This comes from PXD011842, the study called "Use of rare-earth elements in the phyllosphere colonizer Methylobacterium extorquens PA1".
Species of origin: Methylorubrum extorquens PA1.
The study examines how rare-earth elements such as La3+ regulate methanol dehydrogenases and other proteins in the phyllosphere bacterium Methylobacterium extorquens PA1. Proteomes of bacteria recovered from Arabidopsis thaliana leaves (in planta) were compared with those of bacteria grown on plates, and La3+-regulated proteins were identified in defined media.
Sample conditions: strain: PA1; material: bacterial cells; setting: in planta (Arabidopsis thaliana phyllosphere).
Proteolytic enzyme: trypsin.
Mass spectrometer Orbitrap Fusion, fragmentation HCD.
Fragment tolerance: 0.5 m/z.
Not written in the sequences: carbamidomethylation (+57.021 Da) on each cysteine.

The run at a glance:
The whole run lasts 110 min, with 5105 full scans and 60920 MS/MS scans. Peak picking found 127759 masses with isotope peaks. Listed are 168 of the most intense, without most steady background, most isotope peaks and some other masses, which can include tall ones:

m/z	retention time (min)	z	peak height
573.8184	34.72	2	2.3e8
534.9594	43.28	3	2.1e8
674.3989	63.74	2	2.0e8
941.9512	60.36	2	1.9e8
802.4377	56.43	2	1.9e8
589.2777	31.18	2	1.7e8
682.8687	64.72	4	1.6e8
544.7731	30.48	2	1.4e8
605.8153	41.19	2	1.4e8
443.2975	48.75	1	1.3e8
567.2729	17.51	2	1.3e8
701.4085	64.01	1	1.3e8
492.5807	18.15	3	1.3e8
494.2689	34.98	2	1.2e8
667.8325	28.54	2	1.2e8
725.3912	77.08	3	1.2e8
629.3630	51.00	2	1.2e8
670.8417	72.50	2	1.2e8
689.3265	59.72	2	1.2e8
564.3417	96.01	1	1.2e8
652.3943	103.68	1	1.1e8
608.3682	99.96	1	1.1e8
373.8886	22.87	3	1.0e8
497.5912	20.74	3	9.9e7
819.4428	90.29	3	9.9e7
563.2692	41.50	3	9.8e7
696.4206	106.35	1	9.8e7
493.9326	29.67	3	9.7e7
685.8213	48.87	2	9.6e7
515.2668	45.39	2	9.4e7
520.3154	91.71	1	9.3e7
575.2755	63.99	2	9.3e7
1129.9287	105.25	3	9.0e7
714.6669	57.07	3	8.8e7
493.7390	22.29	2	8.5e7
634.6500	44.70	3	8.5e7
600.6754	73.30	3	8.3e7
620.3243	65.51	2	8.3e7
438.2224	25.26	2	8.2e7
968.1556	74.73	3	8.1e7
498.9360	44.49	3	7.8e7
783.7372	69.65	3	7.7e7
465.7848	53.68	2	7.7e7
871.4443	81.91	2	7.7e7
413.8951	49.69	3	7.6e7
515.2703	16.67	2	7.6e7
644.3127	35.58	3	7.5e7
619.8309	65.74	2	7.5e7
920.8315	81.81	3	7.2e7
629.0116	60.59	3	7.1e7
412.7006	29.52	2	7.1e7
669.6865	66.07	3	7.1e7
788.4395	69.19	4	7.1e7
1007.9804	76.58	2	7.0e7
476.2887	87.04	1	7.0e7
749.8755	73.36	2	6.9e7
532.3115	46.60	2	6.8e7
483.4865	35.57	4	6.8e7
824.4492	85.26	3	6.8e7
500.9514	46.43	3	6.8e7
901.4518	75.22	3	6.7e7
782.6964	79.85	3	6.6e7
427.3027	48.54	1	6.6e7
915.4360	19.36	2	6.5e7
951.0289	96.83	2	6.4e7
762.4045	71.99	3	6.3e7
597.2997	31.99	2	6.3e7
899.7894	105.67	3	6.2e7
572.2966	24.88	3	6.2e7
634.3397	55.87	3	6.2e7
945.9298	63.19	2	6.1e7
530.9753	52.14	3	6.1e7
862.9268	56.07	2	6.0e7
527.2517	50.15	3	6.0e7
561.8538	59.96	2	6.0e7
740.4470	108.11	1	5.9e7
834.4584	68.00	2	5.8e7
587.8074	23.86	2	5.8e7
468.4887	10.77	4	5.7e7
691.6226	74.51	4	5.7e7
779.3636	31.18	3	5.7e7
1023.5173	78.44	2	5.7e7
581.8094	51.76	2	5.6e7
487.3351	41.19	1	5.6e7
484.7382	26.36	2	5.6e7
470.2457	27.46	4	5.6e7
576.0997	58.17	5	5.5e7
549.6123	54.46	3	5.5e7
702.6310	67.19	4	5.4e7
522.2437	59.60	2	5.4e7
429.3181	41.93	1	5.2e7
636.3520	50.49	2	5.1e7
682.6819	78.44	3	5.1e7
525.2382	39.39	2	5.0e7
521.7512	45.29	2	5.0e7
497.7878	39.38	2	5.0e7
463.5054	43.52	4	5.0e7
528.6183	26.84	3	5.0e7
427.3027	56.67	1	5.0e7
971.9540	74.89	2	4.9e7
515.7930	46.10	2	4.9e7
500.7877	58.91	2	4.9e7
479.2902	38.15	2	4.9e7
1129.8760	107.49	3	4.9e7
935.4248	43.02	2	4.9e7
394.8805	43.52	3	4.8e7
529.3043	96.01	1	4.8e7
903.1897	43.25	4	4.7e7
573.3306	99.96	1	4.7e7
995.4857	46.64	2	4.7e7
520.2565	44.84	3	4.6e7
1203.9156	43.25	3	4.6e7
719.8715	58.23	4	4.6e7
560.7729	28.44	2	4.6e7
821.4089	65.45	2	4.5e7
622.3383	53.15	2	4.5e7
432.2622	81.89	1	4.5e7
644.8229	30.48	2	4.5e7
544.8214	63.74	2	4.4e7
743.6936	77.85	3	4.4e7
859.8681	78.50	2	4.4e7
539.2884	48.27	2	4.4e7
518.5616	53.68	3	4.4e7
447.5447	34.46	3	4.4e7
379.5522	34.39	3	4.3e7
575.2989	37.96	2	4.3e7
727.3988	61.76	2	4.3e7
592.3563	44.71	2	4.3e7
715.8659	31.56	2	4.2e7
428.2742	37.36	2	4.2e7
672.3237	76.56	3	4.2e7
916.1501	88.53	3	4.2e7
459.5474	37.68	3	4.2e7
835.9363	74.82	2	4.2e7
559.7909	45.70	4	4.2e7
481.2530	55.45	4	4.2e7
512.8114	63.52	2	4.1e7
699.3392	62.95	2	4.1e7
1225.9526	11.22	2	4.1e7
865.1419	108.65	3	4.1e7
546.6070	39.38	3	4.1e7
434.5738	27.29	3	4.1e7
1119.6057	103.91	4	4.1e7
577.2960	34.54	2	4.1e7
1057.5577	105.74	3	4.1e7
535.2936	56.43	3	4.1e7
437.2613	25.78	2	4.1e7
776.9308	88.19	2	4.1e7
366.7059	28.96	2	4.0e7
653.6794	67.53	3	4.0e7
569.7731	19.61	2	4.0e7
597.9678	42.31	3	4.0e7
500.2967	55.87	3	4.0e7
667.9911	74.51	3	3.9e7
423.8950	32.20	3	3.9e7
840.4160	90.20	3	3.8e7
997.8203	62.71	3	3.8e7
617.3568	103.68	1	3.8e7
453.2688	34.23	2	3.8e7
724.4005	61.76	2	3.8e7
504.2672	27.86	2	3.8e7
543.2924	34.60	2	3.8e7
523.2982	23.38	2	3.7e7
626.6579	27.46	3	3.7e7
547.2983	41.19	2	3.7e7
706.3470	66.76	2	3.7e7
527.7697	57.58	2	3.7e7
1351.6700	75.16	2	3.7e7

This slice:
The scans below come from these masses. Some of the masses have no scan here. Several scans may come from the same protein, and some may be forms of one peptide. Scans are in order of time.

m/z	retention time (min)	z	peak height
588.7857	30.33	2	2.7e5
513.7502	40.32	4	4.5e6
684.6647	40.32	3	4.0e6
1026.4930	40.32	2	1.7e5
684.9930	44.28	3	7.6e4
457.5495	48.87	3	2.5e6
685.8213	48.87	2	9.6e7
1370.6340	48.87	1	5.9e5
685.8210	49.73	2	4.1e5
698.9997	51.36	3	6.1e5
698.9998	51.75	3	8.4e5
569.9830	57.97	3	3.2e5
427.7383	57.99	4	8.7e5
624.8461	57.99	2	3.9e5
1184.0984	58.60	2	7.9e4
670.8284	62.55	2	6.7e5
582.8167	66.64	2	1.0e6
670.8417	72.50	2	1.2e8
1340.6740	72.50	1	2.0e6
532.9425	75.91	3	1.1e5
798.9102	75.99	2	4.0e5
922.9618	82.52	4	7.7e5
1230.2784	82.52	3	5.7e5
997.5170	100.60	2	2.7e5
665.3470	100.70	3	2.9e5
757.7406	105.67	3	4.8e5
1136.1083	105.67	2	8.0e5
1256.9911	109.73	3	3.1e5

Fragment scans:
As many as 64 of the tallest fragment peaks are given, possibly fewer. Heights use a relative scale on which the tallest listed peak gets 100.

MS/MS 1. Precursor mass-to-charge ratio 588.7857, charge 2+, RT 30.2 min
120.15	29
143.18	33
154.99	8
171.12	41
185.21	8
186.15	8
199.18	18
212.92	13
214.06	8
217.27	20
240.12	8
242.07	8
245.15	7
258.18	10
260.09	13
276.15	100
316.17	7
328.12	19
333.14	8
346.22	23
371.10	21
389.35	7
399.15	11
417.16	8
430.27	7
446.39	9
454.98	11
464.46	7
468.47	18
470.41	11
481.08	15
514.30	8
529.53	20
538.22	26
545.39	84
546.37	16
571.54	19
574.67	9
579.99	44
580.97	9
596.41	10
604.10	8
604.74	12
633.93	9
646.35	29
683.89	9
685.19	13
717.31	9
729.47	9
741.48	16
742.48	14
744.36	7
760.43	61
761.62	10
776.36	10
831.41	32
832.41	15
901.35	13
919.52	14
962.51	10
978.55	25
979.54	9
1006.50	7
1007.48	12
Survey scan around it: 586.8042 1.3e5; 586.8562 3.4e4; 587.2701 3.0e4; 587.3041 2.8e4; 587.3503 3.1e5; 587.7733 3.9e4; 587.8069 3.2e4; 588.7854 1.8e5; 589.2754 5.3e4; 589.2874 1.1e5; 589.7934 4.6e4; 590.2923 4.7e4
Explained peaks:
| m/z | ion |
|---|---|
| 276.15 | y2 |
| 545.39 | y5 |
| 646.35 | y6 |
| 760.43 | y7 |
| 831.41 | y8 |
| 978.55 | y9 |
| 199.18 | b2 |
| 346.22 | b3 |
| 417.16 | b4 |
| 729.47 | b7 |
| 901.35 | b9 |
| 258.18 | y2-18 |
| 430.27 | y4-18 |
| 328.12 | b3-18 |
| 514.30 | b5-17 |
| 171.12 | a2 |
| 389.35 | a4 |
| 579.99 | p-18^2 |
| 120.15 | imm(F) |
| 546.37 | y5 13C |
| 761.62 | y7 13C |
| 832.41 | y8 13C |
| 979.54 | y9 13C |
Rank 1: TPFANTPGDTR
Confidence: 99%

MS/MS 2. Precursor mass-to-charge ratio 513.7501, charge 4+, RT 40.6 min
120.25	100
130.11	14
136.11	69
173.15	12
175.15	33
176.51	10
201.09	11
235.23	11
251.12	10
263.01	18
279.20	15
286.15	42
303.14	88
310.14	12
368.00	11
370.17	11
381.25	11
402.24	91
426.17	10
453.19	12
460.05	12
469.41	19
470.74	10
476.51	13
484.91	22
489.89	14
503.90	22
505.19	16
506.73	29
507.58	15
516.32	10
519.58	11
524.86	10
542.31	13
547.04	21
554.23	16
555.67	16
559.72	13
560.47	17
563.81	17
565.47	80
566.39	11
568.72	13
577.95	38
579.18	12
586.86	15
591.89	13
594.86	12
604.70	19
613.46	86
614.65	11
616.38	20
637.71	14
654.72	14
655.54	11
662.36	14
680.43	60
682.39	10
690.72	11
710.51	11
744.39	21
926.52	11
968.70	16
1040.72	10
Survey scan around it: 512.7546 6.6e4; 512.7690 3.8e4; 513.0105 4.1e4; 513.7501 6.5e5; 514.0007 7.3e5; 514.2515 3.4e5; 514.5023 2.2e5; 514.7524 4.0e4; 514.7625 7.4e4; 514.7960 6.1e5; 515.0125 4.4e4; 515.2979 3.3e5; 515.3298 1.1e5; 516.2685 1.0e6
Explained peaks:
| m/z | ion |
|---|---|
| 175.15 | y1 |
| 303.14 | y2 |
| 402.24 | y3 |
| 565.47 | y4 |
| 680.43 | y5 |
| 926.52 | y16^2 |
| 201.09 | b2 |
| 453.19 | b4 |
| 554.23 | b5 |
| 682.39 | b6 |
| 968.70 | b9 |
| 484.91 | b9^2 |
| 542.31 | b10^2 |
| 577.95 | b11^2 |
| 613.46 | b12^2 |
| 744.39 | b14^2 |
| 286.15 | y2-17 |
| 662.36 | y5-18 |
| 173.15 | a2 |
| 120.25 | imm(F) |
| 136.11 | imm(Y) |
| 566.39 | y4 13C |
Rank 1: SLDHTKTNADAAFDYVQR
Confidence: 99%

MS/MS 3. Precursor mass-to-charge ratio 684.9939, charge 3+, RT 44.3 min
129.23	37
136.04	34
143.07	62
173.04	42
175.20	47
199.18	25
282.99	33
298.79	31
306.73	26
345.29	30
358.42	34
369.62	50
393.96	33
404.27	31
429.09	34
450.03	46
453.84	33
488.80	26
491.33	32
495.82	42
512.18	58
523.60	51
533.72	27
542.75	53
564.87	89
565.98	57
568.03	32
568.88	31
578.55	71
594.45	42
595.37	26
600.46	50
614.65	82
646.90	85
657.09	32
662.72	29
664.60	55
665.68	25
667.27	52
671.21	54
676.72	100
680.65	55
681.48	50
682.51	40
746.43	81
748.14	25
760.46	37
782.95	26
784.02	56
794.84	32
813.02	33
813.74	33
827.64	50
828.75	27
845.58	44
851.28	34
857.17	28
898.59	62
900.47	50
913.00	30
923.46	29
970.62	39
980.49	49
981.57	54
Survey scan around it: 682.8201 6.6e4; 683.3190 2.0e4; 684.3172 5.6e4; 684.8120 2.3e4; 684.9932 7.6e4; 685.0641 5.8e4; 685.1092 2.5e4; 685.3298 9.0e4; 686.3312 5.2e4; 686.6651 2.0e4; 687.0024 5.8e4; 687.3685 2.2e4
Explained peaks:
| m/z | ion |
|---|---|
| 175.20 | y1 |
| 680.65 | y5 |
| 827.64 | y6 |
| 450.03 | b8^2 or y7^2 |
| 542.75 | y9^2 or b10^2 |
| 578.55 | y10^2 or b11^2 |
| 898.59 | y7 or b8 |
| 136.04 | imm(Y) |
| 828.75 | y6 13C |
Rank 1: SLDHTKTN[Deamidated]ADAAFDYVQR
Confidence: 60%
Runners-up: SLDHTKTNADAAFDYVQ[Deamidated]R, 5%; none of these, 35%

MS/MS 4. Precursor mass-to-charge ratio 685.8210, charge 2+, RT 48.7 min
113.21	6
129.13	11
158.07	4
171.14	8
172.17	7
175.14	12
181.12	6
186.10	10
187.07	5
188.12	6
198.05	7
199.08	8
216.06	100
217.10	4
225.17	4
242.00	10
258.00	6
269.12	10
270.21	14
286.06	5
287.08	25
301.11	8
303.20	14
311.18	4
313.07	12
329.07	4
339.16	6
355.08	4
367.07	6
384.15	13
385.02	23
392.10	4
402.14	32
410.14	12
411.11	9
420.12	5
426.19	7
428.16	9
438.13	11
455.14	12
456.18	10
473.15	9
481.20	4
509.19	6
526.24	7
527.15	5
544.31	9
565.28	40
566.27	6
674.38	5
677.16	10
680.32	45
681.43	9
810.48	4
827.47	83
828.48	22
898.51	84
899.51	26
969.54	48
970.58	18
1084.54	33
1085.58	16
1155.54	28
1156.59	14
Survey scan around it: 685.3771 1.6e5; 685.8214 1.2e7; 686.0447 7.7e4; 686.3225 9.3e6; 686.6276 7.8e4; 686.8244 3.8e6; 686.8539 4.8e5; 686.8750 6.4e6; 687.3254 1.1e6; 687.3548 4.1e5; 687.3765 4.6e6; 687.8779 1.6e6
Against scan 2, this peptide measures about 681.34 Da lighter. Shared peaks include that scan's y1, y2, y4 and y5. Shifted by that mass: scan 2's b9 to 287.08 (b3 here).
Explained peaks:
| m/z | ion |
|---|---|
| 175.14 | y1 |
| 303.20 | y2 |
| 565.28 | y4 |
| 680.32 | y5 |
| 827.47 | y6 |
| 898.51 | y7 |
| 969.54 | y8 |
| 1084.54 | y9 |
| 1155.54 | y10 |
| 216.06 | b2 |
| 287.08 | b3 |
| 402.14 | b4 |
| 473.15 | b5 |
| 544.31 | b6 |
| 158.07 | y1-17 |
| 286.06 | y2-17 |
| 810.48 | y6-17 |
| 198.05 | b2-18 |
| 199.08 | b2-17 |
| 269.12 | b3-18 |
| 270.21 | b3-17 |
| 384.15 | b4-18 |
| 385.02 | b4-17 |
| 455.14 | b5-18 |
| 526.24 | b6-18 |
| 674.38 | b7-17 |
| 188.12 | a2 |
| 677.16 | p-18^2 |
| 566.27 | y4 13C |
| 681.43 | y5 13C |
| 828.48 | y6 13C |
| 899.51 | y7 13C |
| 970.58 | y8 13C |
| 1085.58 | y9 13C |
| 1156.59 | y10 13C |
Rank 1: TNADAAFDYVQR
Confidence: 99%

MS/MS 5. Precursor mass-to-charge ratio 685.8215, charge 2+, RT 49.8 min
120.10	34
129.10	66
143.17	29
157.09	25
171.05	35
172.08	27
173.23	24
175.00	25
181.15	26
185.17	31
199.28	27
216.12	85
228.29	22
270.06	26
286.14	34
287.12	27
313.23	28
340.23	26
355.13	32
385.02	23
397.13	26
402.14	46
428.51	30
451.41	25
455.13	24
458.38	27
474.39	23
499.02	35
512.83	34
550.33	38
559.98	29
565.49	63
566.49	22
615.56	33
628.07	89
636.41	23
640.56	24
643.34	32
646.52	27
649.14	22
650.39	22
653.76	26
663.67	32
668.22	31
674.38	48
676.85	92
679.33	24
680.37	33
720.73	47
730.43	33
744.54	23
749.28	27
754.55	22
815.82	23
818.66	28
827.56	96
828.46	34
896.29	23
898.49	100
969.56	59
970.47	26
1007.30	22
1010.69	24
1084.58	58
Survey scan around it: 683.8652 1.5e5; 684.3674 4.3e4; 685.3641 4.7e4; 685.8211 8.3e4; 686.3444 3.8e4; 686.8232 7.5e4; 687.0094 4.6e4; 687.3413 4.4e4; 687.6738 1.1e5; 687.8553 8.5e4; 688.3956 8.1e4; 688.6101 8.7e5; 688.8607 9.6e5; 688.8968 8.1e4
Same precursor as scan 4. Shared peaks include that scan's b2, y1, y4, y5, y6, y7, y8 and y9.
Explained peaks:
| m/z | ion |
|---|---|
| 175.00 | y1 |
| 565.49 | y4 |
| 680.37 | y5 |
| 827.56 | y6 |
| 898.49 | y7 |
| 969.56 | y8 |
| 1084.58 | y9 |
| 216.12 | b2 |
| 157.09 | y1-18 |
| 199.28 | b2-17 |
| 270.06 | b3-17 |
| 455.13 | b5-18 |
| 402.14 | b4 or y3 |
| 676.85 | p-18^2 |
| 120.10 | imm(F) |
| 566.49 | y4 13C |
| 828.46 | y6 13C |
| 970.47 | y8 13C |
Rank 1: TNADAAFDYVQR
Confidence: 99%

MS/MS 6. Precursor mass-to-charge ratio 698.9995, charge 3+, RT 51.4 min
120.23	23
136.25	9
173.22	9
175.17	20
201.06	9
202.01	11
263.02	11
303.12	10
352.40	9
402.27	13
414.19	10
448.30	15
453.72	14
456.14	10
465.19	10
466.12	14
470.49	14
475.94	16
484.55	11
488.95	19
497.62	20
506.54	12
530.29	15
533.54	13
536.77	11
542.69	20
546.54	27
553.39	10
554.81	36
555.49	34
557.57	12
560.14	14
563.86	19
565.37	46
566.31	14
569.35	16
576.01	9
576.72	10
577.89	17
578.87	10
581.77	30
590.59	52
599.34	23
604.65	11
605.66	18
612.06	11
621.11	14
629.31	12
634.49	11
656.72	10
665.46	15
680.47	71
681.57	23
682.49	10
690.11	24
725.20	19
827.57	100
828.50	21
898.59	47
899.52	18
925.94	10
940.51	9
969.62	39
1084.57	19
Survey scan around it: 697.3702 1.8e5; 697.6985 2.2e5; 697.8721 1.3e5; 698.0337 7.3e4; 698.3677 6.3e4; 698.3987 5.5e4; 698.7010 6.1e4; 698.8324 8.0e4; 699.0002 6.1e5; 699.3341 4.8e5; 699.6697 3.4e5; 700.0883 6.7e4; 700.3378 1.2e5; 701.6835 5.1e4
Explained peaks: no ion series assigned
Rank 1: unassigned

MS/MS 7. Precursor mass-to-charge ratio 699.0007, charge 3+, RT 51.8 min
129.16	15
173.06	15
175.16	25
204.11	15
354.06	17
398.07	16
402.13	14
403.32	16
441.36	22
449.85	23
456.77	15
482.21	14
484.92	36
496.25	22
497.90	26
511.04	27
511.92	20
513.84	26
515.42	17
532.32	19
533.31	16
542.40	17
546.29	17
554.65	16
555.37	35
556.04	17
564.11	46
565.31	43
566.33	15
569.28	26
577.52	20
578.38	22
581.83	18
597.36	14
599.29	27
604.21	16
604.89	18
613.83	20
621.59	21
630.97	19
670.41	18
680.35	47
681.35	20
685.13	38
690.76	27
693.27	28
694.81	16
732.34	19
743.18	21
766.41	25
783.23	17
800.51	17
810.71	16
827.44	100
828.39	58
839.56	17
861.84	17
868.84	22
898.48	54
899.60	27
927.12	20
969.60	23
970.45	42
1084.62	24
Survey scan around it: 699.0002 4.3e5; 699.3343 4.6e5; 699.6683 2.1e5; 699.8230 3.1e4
Against scan 2, this peptide measures about 43.01 Da heavier. Recurring here: scan 2's y1, y3, y4 and y5. Shifted by that mass, divided by the ion's charge: scan 2's b4 to 496.25, b5 to 597.36, b10^2 to 564.11, b11^2 to 599.29.
Explained peaks:
| m/z | ion |
|---|---|
| 175.16 | y1 |
| 402.13 | y3 |
| 565.31 | y4 |
| 680.35 | y5 |
| 827.44 | y6 |
| 898.48 | y7 |
| 449.85 | y7^2 |
| 969.60 | y8 |
| 1084.62 | y9 |
| 578.38 | y10^2 |
| 800.51 | y14^2 |
| 496.25 | b4 |
| 597.36 | b5 |
| 564.11 | b10^2 |
| 599.29 | b11^2 |
| 569.28 | a5 or y10-18^2 |
| 693.27 | p-18^3 |
| 566.33 | y4 13C |
| 681.35 | y5 13C |
| 828.39 | y6 13C |
| 899.60 | y7 13C |
Rank 1: [Carbamyl]-SLDHTKTNADAAFDYVQR
Confidence: 75%
Runners-up: none of these, 25%

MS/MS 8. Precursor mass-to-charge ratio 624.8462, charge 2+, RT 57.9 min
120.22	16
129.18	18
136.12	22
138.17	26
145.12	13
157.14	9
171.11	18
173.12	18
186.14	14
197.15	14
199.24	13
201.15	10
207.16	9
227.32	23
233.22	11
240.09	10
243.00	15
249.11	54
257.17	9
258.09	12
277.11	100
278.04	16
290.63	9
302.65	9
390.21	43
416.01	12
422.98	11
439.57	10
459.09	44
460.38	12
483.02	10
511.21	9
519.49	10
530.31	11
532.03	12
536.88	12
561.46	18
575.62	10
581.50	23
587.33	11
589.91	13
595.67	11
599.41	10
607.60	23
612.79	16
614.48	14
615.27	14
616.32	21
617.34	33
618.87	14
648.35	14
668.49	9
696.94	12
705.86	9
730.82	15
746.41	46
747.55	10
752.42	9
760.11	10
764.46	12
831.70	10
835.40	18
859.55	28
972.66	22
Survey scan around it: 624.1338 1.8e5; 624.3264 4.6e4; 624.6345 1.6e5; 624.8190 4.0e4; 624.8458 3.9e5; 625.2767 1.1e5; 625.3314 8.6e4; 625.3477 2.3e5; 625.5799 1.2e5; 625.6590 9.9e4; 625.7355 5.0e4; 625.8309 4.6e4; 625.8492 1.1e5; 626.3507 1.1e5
Explained peaks:
| m/z | ion |
|---|---|
| 459.09 | y5 |
| 617.34 | y7 |
| 746.41 | y8 |
| 859.55 | y9 |
| 972.66 | y10 |
| 277.11 | b2 |
| 390.21 | b3 |
| 129.18 | y1-18 |
| 186.14 | y2-18 |
| 614.48 | b5-18 |
| 249.11 | a2 |
| 136.12 | imm(Y) |
| 747.55 | y8 13C |
Rank 1: LYLLEGTPGTGK
Confidence: 90%

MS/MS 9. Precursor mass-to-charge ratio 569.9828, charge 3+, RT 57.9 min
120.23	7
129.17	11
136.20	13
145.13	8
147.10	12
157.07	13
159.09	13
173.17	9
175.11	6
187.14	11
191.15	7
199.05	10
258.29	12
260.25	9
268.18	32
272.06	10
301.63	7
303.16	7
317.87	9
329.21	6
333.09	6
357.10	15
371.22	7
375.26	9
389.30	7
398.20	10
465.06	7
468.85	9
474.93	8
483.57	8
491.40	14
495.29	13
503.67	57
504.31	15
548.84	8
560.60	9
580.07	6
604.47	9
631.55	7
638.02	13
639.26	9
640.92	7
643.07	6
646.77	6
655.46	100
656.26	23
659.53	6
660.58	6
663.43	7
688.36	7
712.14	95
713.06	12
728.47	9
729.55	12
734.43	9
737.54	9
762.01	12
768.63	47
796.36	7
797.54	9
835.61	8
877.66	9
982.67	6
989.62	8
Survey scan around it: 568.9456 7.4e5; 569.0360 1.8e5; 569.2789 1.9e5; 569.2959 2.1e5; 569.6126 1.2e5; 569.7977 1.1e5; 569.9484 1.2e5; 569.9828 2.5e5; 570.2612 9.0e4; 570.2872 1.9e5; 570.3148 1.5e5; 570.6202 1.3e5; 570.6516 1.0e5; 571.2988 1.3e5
Explained peaks:
| m/z | ion |
|---|---|
| 175.11 | y1 |
| 333.09 | y3 |
| 737.54 | y7 |
| 503.67 | y9^2 |
| 655.46 | y12^2 |
| 712.14 | y13^2 |
| 768.63 | y14^2 |
| 173.17 | b2 |
| 688.36 | b13^2 |
| 157.07 | y1-18 |
| 989.62 | y9-17 |
| 268.18 | b3-18 |
| 145.13 | a2 |
| 258.29 | a3 |
| 371.22 | a4 |
Rank 1: ATLLGMDLRPHLGTGR
Confidence: 99%

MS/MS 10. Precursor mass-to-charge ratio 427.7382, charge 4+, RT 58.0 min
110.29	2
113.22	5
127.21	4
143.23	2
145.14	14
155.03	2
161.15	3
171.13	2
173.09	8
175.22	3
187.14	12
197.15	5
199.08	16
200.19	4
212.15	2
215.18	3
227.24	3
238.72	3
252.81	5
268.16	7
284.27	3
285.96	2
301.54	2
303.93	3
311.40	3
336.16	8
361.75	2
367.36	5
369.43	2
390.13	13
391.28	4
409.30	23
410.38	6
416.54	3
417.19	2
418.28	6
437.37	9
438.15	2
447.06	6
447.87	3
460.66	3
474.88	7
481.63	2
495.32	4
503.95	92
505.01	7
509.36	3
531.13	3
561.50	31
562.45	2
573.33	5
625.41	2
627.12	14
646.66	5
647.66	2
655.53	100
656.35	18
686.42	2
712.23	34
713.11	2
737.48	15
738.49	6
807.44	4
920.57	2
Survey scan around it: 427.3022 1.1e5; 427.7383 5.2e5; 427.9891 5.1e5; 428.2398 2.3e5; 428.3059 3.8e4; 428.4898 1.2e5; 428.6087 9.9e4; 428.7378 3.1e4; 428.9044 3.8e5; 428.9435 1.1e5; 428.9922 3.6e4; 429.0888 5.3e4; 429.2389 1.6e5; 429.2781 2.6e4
The same neutral mass as scan 9, at another charge and at about the same time. Shared peaks include scan 9's b2, y1, y7, y9^2, y12^2 and y13^2.
Explained peaks:
| m/z | ion |
|---|---|
| 175.22 | y1 |
| 390.13 | y4 |
| 737.48 | y7 |
| 503.95 | y9^2 |
| 336.16 | y9^3 |
| 561.50 | y10^2 |
| 627.12 | y11^2 |
| 655.53 | y12^2 |
| 437.37 | y12^3 |
| 712.23 | y13^2 |
| 173.09 | b2 |
| 155.03 | b2-18 |
| 268.16 | b3-18 |
| 145.14 | a2 |
| 391.28 | y4 13C |
| 738.49 | y7 13C |
Rank 1: ATLLGMDLRPHLGTGR
Confidence: 99%

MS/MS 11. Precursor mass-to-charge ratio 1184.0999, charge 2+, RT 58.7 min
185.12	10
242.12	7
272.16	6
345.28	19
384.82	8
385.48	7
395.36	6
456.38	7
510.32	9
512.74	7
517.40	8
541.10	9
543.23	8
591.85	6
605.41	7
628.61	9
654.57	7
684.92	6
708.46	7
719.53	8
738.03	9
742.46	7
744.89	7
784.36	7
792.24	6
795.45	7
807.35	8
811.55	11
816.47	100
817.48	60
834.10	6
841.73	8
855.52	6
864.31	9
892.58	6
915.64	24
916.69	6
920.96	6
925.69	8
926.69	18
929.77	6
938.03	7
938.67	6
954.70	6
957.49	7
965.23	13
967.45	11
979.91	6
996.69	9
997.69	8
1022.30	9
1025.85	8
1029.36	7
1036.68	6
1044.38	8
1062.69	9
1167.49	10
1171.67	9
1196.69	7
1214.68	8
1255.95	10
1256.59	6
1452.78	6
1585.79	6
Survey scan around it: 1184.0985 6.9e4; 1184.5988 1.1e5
Explained peaks:
| m/z | ion |
|---|---|
| 345.28 | y3 |
| 719.53 | y7 |
| 816.47 | y8 |
| 915.64 | y9 |
| 1171.67 | y11 |
| 892.58 | y18^2 |
| 272.16 | b3 |
| 996.69 | b11 |
| 1196.69 | b13 |
| 1452.78 | b15 |
| 456.38 | y4-18 |
| 817.48 | y8 13C |
| 916.69 | y9 13C |
Rank 1: AEALQAAQAAAAEQQVPGSTEGIR
Confidence: 90%

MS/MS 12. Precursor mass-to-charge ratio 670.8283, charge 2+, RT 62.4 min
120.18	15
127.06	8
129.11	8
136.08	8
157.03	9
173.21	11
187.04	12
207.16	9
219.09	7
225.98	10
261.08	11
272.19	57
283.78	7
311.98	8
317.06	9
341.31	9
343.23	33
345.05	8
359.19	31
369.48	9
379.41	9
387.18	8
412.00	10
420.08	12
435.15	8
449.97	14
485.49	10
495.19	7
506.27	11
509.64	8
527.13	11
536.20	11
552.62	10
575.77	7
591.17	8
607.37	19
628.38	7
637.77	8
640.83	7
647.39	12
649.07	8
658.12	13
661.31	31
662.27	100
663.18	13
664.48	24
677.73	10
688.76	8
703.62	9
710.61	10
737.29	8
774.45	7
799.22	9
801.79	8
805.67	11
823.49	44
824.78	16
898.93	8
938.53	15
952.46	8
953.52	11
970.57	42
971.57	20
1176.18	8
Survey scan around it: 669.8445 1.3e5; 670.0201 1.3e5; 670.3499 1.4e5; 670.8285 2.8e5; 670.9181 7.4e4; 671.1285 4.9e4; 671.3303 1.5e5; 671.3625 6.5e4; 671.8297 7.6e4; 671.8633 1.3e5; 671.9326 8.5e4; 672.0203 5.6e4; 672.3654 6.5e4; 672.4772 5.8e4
Explained peaks:
| m/z | ion |
|---|---|
| 359.19 | y3 |
| 506.27 | y4 |
| 607.37 | y5 |
| 823.49 | y7 |
| 970.57 | y8 |
| 272.19 | b3 |
| 341.31 | y3-18 |
| 952.46 | y8-18 |
| 953.52 | y8-17 |
| 129.11 | a2 |
| 343.23 | a4 |
| 662.27 | p-18^2 |
| 120.18 | imm(F) |
| 971.57 | y8 13C |
Rank 1: VGDVFSETFPSR
Confidence: 99%

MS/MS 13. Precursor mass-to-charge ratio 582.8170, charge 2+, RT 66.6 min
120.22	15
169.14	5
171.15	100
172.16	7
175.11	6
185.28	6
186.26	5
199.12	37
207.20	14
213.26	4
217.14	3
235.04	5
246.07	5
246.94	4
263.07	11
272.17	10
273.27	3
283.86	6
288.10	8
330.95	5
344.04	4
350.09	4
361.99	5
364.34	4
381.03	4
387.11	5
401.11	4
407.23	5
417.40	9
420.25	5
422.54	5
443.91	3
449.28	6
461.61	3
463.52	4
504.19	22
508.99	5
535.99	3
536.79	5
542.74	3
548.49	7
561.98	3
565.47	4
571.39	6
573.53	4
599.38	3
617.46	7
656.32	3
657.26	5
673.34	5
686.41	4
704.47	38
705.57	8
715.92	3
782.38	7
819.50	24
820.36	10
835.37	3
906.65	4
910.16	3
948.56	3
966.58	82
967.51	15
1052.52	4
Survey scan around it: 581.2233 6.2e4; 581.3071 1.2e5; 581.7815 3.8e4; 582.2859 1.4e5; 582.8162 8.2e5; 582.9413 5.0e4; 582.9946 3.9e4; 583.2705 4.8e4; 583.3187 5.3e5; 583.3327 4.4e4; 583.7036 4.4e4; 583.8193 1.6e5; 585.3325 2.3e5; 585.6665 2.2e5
Explained peaks:
| m/z | ion |
|---|---|
| 175.11 | y1 |
| 288.10 | y2 |
| 417.40 | y3 |
| 504.19 | y4 |
| 617.46 | y5 |
| 704.47 | y6 |
| 819.50 | y7 |
| 966.58 | y8 |
| 199.12 | b2 |
| 548.49 | b5 |
| 599.38 | y5-18 |
| 686.41 | y6-18 |
| 948.56 | y8-18 |
| 171.15 | a2 |
| 120.22 | imm(F) |
| 705.57 | y6 13C |
| 820.36 | y7 13C |
| 967.51 | y8 13C |
Rank 1: VVFDSLSELR
Confidence: 99%

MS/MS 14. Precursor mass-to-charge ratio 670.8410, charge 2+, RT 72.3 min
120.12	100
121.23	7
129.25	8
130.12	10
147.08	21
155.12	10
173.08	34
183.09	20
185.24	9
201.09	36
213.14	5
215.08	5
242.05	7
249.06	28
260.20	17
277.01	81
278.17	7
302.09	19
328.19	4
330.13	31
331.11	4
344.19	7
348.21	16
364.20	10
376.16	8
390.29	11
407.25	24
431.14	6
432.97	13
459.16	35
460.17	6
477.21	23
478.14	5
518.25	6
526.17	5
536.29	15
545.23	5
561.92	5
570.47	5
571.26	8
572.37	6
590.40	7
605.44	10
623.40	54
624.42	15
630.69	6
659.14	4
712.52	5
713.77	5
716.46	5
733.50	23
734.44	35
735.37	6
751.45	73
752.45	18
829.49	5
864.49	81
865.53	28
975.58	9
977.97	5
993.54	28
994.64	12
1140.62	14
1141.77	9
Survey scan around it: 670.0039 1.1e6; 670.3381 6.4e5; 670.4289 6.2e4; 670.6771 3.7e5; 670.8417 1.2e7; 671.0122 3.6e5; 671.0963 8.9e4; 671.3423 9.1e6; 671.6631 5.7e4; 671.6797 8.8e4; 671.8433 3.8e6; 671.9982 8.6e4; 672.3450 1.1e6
Explained peaks:
| m/z | ion |
|---|---|
| 147.08 | y1 |
| 260.20 | y2 |
| 407.25 | y3 |
| 536.29 | y4 |
| 623.40 | y5 |
| 751.45 | y6 |
| 376.16 | y6^2 |
| 864.49 | y7 |
| 432.97 | y7^2 |
| 993.54 | y8 |
| 1140.62 | y9 |
| 571.26 | y9^2 |
| 201.09 | b2 |
| 348.21 | b3 |
| 477.21 | b4 |
| 590.40 | b5 |
| 129.25 | y1-18 |
| 130.12 | y1-17 |
| 390.29 | y3-17 |
| 518.25 | y4-18 |
| 733.50 | y6-18 |
| 975.58 | y8-18 |
| 561.92 | y9-18^2 |
| 183.09 | b2-18 |
| 330.13 | b3-18 |
| 459.16 | b4-18 |
| 173.08 | a2 |
| 120.12 | imm(F) |
| 478.14 | b4 13C |
| 624.42 | y5 13C |
| 752.45 | y6 13C |
| 865.53 | y7 13C |
| 994.64 | y8 13C |
| 1141.77 | y9 13C |
Rank 1: EAFEIQSEFLK
Confidence: 99%

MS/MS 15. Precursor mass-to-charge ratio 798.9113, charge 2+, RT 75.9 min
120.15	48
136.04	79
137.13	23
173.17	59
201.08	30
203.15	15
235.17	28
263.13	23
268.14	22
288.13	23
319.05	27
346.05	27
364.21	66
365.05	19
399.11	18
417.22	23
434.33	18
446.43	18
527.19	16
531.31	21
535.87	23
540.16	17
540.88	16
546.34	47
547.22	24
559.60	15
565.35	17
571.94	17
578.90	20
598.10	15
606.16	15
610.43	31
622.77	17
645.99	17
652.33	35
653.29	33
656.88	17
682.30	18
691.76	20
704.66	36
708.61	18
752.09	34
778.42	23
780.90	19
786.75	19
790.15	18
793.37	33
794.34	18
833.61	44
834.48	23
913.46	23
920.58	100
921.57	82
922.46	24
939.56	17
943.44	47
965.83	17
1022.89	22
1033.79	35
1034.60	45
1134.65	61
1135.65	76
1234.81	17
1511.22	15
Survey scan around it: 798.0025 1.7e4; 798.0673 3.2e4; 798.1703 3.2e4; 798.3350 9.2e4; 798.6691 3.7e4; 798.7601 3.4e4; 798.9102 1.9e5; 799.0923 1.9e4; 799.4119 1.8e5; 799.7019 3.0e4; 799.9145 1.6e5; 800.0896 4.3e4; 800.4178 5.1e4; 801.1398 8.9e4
Explained peaks:
| m/z | ion |
|---|---|
| 288.13 | y2 |
| 704.66 | y6 |
| 833.61 | y7 |
| 920.58 | y8 |
| 1033.79 | y9 |
| 1134.65 | y10 |
| 201.08 | b2 |
| 364.21 | b3 |
| 546.34 | b5-18 |
| 173.17 | a2 |
| 417.22 | y3 or y7^2 |
| 790.15 | p-18^2 |
| 136.04 | imm(Y) |
| 365.05 | b3 13C |
| 834.48 | y7 13C |
Rank 1: SLYVTLSETADELR
Confidence: 99%

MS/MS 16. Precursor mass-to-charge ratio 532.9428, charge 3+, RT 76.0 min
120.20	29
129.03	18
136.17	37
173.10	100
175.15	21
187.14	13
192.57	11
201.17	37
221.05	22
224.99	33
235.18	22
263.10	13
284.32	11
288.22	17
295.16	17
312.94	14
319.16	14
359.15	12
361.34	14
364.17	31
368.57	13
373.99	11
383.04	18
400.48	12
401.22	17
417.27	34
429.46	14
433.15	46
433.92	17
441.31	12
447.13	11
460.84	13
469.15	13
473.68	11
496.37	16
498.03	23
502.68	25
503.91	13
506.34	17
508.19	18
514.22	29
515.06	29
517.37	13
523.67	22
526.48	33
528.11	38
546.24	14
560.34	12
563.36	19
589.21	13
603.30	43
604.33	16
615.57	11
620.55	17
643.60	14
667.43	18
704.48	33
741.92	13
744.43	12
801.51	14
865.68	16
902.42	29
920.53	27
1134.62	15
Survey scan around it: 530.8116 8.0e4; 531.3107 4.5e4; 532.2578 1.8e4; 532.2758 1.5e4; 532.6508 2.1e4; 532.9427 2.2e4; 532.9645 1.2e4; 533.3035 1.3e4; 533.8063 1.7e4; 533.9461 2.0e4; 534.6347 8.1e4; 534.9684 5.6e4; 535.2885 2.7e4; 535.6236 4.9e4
Same neutral mass as scan 15, at another charge and at about the same time. Recurring here: scan 15's b2, b3, y2, y6, y8 and y10.
Explained peaks:
| m/z | ion |
|---|---|
| 175.15 | y1 |
| 288.22 | y2 |
| 417.27 | y3 |
| 603.30 | y5 |
| 704.48 | y6 |
| 920.53 | y8 |
| 460.84 | y8^2 |
| 517.37 | y9^2 |
| 1134.62 | y10 |
| 201.17 | b2 |
| 364.17 | b3 |
| 383.04 | b7^2 |
| 498.03 | b9^2 |
| 902.42 | y8-18 |
| 173.10 | a2 |
| 136.17 | imm(Y) |
| 604.33 | y5 13C |
Rank 1: SLYVTLSETADELR
Confidence: 99%

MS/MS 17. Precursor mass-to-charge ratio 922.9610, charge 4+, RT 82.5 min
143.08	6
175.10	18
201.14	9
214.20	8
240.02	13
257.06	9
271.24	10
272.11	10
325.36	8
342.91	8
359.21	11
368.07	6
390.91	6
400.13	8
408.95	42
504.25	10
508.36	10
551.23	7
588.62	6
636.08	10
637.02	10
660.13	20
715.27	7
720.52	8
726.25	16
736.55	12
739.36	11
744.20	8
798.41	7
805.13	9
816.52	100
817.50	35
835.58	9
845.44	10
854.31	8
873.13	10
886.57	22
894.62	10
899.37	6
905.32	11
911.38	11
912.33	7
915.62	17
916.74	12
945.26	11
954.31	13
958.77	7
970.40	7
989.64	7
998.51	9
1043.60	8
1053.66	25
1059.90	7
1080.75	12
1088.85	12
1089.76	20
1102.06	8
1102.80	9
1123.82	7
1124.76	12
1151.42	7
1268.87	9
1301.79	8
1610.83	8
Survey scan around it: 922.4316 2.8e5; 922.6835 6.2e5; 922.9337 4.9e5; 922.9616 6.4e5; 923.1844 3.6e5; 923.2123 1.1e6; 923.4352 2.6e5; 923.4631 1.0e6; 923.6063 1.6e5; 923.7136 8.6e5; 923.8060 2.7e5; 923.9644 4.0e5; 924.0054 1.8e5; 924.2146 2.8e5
Explained peaks:
| m/z | ion |
|---|---|
| 175.10 | y1 |
| 816.52 | y8 |
| 408.95 | y8^2 |
| 915.62 | y9 |
| 1043.60 | y10 |
| 272.11 | b3 |
| 835.58 | b8 |
| 854.31 | b16^2 |
| 1088.85 | b21^2 |
| 271.24 | y2-17 |
| 798.41 | y8-18 |
| 817.50 | y8 13C |
| 916.74 | y9 13C |
Rank 1: VGDVFSETFPSRAEALQAAQAAAAEQQVPGSTEGIR
Confidence: 90%

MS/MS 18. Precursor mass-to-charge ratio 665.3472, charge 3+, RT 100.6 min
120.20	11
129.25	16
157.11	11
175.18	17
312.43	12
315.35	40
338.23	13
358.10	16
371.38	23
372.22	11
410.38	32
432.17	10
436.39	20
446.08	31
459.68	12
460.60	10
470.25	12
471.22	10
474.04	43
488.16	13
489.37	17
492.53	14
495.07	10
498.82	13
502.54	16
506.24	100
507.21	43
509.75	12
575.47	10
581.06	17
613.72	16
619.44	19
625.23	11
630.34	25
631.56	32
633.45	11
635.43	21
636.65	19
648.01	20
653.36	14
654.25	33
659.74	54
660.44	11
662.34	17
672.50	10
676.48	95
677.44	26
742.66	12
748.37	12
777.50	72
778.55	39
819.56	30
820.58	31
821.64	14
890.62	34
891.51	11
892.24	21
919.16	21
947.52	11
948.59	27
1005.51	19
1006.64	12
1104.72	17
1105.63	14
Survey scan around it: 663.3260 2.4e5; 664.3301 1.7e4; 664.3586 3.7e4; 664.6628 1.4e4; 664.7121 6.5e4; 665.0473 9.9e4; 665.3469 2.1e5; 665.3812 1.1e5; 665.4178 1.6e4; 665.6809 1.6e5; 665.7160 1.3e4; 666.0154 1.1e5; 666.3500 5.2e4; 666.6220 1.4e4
Explained peaks:
| m/z | ion |
|---|---|
| 175.18 | y1 |
| 338.23 | y2 |
| 506.24 | y4 |
| 619.44 | y5 |
| 676.48 | y6 |
| 777.50 | y7 |
| 890.62 | y8 |
| 446.08 | y8^2 |
| 470.25 | b5 |
| 672.50 | b7 |
| 410.38 | b8^2 |
| 1005.51 | b10 |
| 1104.72 | b11 |
| 489.37 | y4-17 |
| 129.25 | a2 |
| 157.11 | b2 or y1-18 |
| 819.56 | b8 or y15^2 |
| 120.20 | imm(F) |
| 507.21 | y4 13C |
| 677.44 | y6 13C |
| 778.55 | y7 13C |
| 891.51 | y8 13C |
| 1006.64 | b10 13C |
| 1105.63 | b11 13C |
Rank 1: VGEALSDFEGVLTGLPAYR
Confidence: 99%

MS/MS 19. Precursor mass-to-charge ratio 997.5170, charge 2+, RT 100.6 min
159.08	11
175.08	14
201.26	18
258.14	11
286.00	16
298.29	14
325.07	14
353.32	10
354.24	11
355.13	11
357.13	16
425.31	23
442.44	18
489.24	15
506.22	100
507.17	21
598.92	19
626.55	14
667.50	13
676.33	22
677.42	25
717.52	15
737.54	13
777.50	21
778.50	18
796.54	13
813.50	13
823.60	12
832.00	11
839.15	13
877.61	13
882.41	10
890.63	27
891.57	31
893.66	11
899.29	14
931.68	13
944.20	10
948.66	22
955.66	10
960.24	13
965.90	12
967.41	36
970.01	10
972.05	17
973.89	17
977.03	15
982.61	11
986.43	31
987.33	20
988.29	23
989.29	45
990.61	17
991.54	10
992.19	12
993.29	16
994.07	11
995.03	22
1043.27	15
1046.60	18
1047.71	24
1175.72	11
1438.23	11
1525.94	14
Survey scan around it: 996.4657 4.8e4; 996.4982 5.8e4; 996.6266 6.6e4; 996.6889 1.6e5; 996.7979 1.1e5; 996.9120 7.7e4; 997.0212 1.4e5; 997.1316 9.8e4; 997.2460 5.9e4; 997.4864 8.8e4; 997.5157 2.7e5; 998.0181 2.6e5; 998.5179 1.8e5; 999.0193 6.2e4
The same neutral mass as scan 18, at another charge and at about the same time. Shared peaks include scan 18's y1, y4, y6, y7 and y8.
Explained peaks:
| m/z | ion |
|---|---|
| 175.08 | y1 |
| 506.22 | y4 |
| 676.33 | y6 |
| 777.50 | y7 |
| 890.63 | y8 |
| 1046.60 | y10 |
| 1175.72 | y11 |
| 286.00 | b3 |
| 357.13 | b4 |
| 489.24 | y4-17 |
| 258.14 | a3 |
| 507.17 | y4 13C |
Rank 1: VGEALSDFEGVLTGLPAYR
Confidence: 99%

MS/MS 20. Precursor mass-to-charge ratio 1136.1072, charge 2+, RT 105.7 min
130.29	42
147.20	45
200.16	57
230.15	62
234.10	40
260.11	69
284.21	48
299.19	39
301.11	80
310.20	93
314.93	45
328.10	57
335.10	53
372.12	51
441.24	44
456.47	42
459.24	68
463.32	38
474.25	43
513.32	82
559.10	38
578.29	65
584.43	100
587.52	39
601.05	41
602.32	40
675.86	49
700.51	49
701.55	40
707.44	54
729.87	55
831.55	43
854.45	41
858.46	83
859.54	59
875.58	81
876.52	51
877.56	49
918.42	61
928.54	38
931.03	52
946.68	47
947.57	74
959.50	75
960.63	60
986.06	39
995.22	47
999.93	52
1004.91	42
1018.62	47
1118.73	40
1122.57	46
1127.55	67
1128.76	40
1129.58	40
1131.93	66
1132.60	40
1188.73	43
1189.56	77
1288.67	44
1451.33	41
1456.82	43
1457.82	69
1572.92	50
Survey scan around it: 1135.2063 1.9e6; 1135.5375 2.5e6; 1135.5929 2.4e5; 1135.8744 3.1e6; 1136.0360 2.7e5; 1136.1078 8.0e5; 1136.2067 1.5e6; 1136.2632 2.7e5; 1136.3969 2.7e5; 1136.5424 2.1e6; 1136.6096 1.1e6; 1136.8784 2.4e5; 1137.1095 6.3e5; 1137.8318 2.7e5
Explained peaks:
| m/z | ion |
|---|---|
| 959.50 | y9 |
| 1288.67 | y12 |
| 1456.82 | y14 |
| 328.10 | b3 |
| 459.24 | b4 |
| 700.51 | b6 |
| 310.20 | b3-18 |
Rank 1: LTIMQIDPAELSPGEFAAIVR
Confidence: 90%

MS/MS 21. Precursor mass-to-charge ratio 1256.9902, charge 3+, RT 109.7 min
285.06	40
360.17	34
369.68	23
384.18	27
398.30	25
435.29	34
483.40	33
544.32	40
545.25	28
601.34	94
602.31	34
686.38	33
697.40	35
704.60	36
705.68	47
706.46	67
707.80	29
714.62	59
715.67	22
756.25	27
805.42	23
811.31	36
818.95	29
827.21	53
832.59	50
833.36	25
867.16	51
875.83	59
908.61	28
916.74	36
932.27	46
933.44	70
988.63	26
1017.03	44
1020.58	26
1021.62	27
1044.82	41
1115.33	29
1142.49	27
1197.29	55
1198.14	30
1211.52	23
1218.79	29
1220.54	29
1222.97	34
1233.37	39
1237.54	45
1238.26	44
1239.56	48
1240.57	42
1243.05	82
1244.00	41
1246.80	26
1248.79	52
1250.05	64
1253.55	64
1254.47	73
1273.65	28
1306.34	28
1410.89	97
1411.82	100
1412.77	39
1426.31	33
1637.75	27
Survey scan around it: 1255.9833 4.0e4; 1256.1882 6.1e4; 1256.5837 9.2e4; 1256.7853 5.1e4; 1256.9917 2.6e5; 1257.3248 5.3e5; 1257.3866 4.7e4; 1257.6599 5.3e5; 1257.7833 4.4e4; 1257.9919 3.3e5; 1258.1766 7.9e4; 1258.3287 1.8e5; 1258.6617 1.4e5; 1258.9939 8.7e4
Explained peaks:
| m/z | ion |
|---|---|
| 360.17 | y4 |
| 544.32 | y6 |
| 601.34 | y7 |
| 714.62 | y8 |
| 1410.89 | y15 |
| 435.29 | b4 |
| 704.60 | b7 |
| 832.59 | b8 |
| 1020.58 | b10 |
| 818.95 | b16^2 |
| 988.63 | b19^2 |
| 1017.03 | b20^2 |
| 686.38 | b7-18 |
| 602.31 | y7 13C |
| 715.67 | y8 13C |
| 1411.82 | y15 13C |
Rank 1: ATFDPTAQSTGSDELDLLLGGGLVPGTNTLLLGPSGVGK
Confidence: 90%

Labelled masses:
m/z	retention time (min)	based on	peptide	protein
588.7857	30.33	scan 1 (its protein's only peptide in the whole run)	TPFANTPGDTR	TonB C-terminal domain-containing protein (A0AAX3WEJ9) (rests on one peptide)
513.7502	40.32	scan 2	SLDHTKTNADAAFDYVQR	Phasin (A0AAX3WLM2)
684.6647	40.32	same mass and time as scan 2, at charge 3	SLDHTKTNADAAFDYVQR	Phasin (A0AAX3WLM2)
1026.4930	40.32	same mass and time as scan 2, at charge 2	SLDHTKTNADAAFDYVQR	Phasin (A0AAX3WLM2)
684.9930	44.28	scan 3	SLDHTKTN[Deamidated]ADAAFDYVQR (uncertain)	Phasin (A0AAX3WLM2), if the peptide is right
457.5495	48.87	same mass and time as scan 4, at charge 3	TNADAAFDYVQR	Phasin (A0AAX3WLM2)
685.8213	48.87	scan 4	TNADAAFDYVQR	Phasin (A0AAX3WLM2)
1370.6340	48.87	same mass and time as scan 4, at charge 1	TNADAAFDYVQR	Phasin (A0AAX3WLM2)
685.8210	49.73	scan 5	TNADAAFDYVQR	Phasin (A0AAX3WLM2)
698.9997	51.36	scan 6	unknown	-
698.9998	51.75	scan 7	[Carbamyl]-SLDHTKTNADAAFDYVQR (uncertain)	Phasin (A0AAX3WLM2), if the peptide is right
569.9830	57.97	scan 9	ATLLGMDLRPHLGTGR	non-specific serine/threonine protein kinase (A0A1S1P8V2)
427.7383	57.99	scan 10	ATLLGMDLRPHLGTGR	non-specific serine/threonine protein kinase (A0A1S1P8V2)
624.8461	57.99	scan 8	LYLLEGTPGTGK	non-specific serine/threonine protein kinase (A0A1S1P8V2)
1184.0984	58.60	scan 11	AEALQAAQAAAAEQQVPGSTEGIR	DUF2188 domain-containing protein (A0A1P8QLF0)
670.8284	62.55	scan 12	VGDVFSETFPSR	DUF2188 domain-containing protein (A0A1P8QLF0)
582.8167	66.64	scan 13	VVFDSLSELR	non-specific serine/threonine protein kinase (A0A1S1P8V2)
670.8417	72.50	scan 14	EAFEIQSEFLK	Phasin (A0AAX3WLM2)
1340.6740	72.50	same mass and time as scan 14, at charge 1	EAFEIQSEFLK	Phasin (A0AAX3WLM2)
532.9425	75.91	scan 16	SLYVTLSETADELR	non-specific serine/threonine protein kinase (A0A1S1P8V2)
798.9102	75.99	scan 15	SLYVTLSETADELR	non-specific serine/threonine protein kinase (A0A1S1P8V2)
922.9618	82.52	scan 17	VGDVFSETFPSRAEALQAAQAAAAEQQVPGSTEGIR	DUF2188 domain-containing protein (A0A1P8QLF0)
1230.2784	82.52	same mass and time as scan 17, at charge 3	VGDVFSETFPSRAEALQAAQAAAAEQQVPGSTEGIR	DUF2188 domain-containing protein (A0A1P8QLF0)
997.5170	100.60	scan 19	VGEALSDFEGVLTGLPAYR	non-specific serine/threonine protein kinase (A0A1S1P8V2)
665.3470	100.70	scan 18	VGEALSDFEGVLTGLPAYR	non-specific serine/threonine protein kinase (A0A1S1P8V2)
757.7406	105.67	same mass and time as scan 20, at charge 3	LTIMQIDPAELSPGEFAAIVR	non-specific serine/threonine protein kinase (A0A1S1P8V2)
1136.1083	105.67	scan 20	LTIMQIDPAELSPGEFAAIVR	non-specific serine/threonine protein kinase (A0A1S1P8V2)
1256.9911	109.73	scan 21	ATFDPTAQSTGSDELDLLLGGGLVPGTNTLLLGPSGVGK	non-specific serine/threonine protein kinase (A0A1S1P8V2)

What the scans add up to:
- Scans 2, 4, 5 and 14: 3 peptides of Phasin (KEC54_12575, A0AAX3WLM2, Methylorubrum extorquens). These scans cover residues 59-76 and 85-95 of its 118 residues. Scans 3 and 7 may belong here too.
- Scans 8, 9, 10, 13, 15, 16, 18, 19, 20 and 21: 7 peptides of non-specific serine/threonine protein kinase (BK022_05580, A0A1S1P8V2, Methylorubrum extorquens). These scans cover residues 38-49, 67-80, 139-148, 251-289, 323-359 and 474-492 of its 508 residues.
- Scans 11, 12 and 17: 3 peptides of DUF2188 domain-containing protein (KEC54_01345, A0A1P8QLF0, Methylorubrum extorquens). These scans cover residues 19-54 of its 80 residues.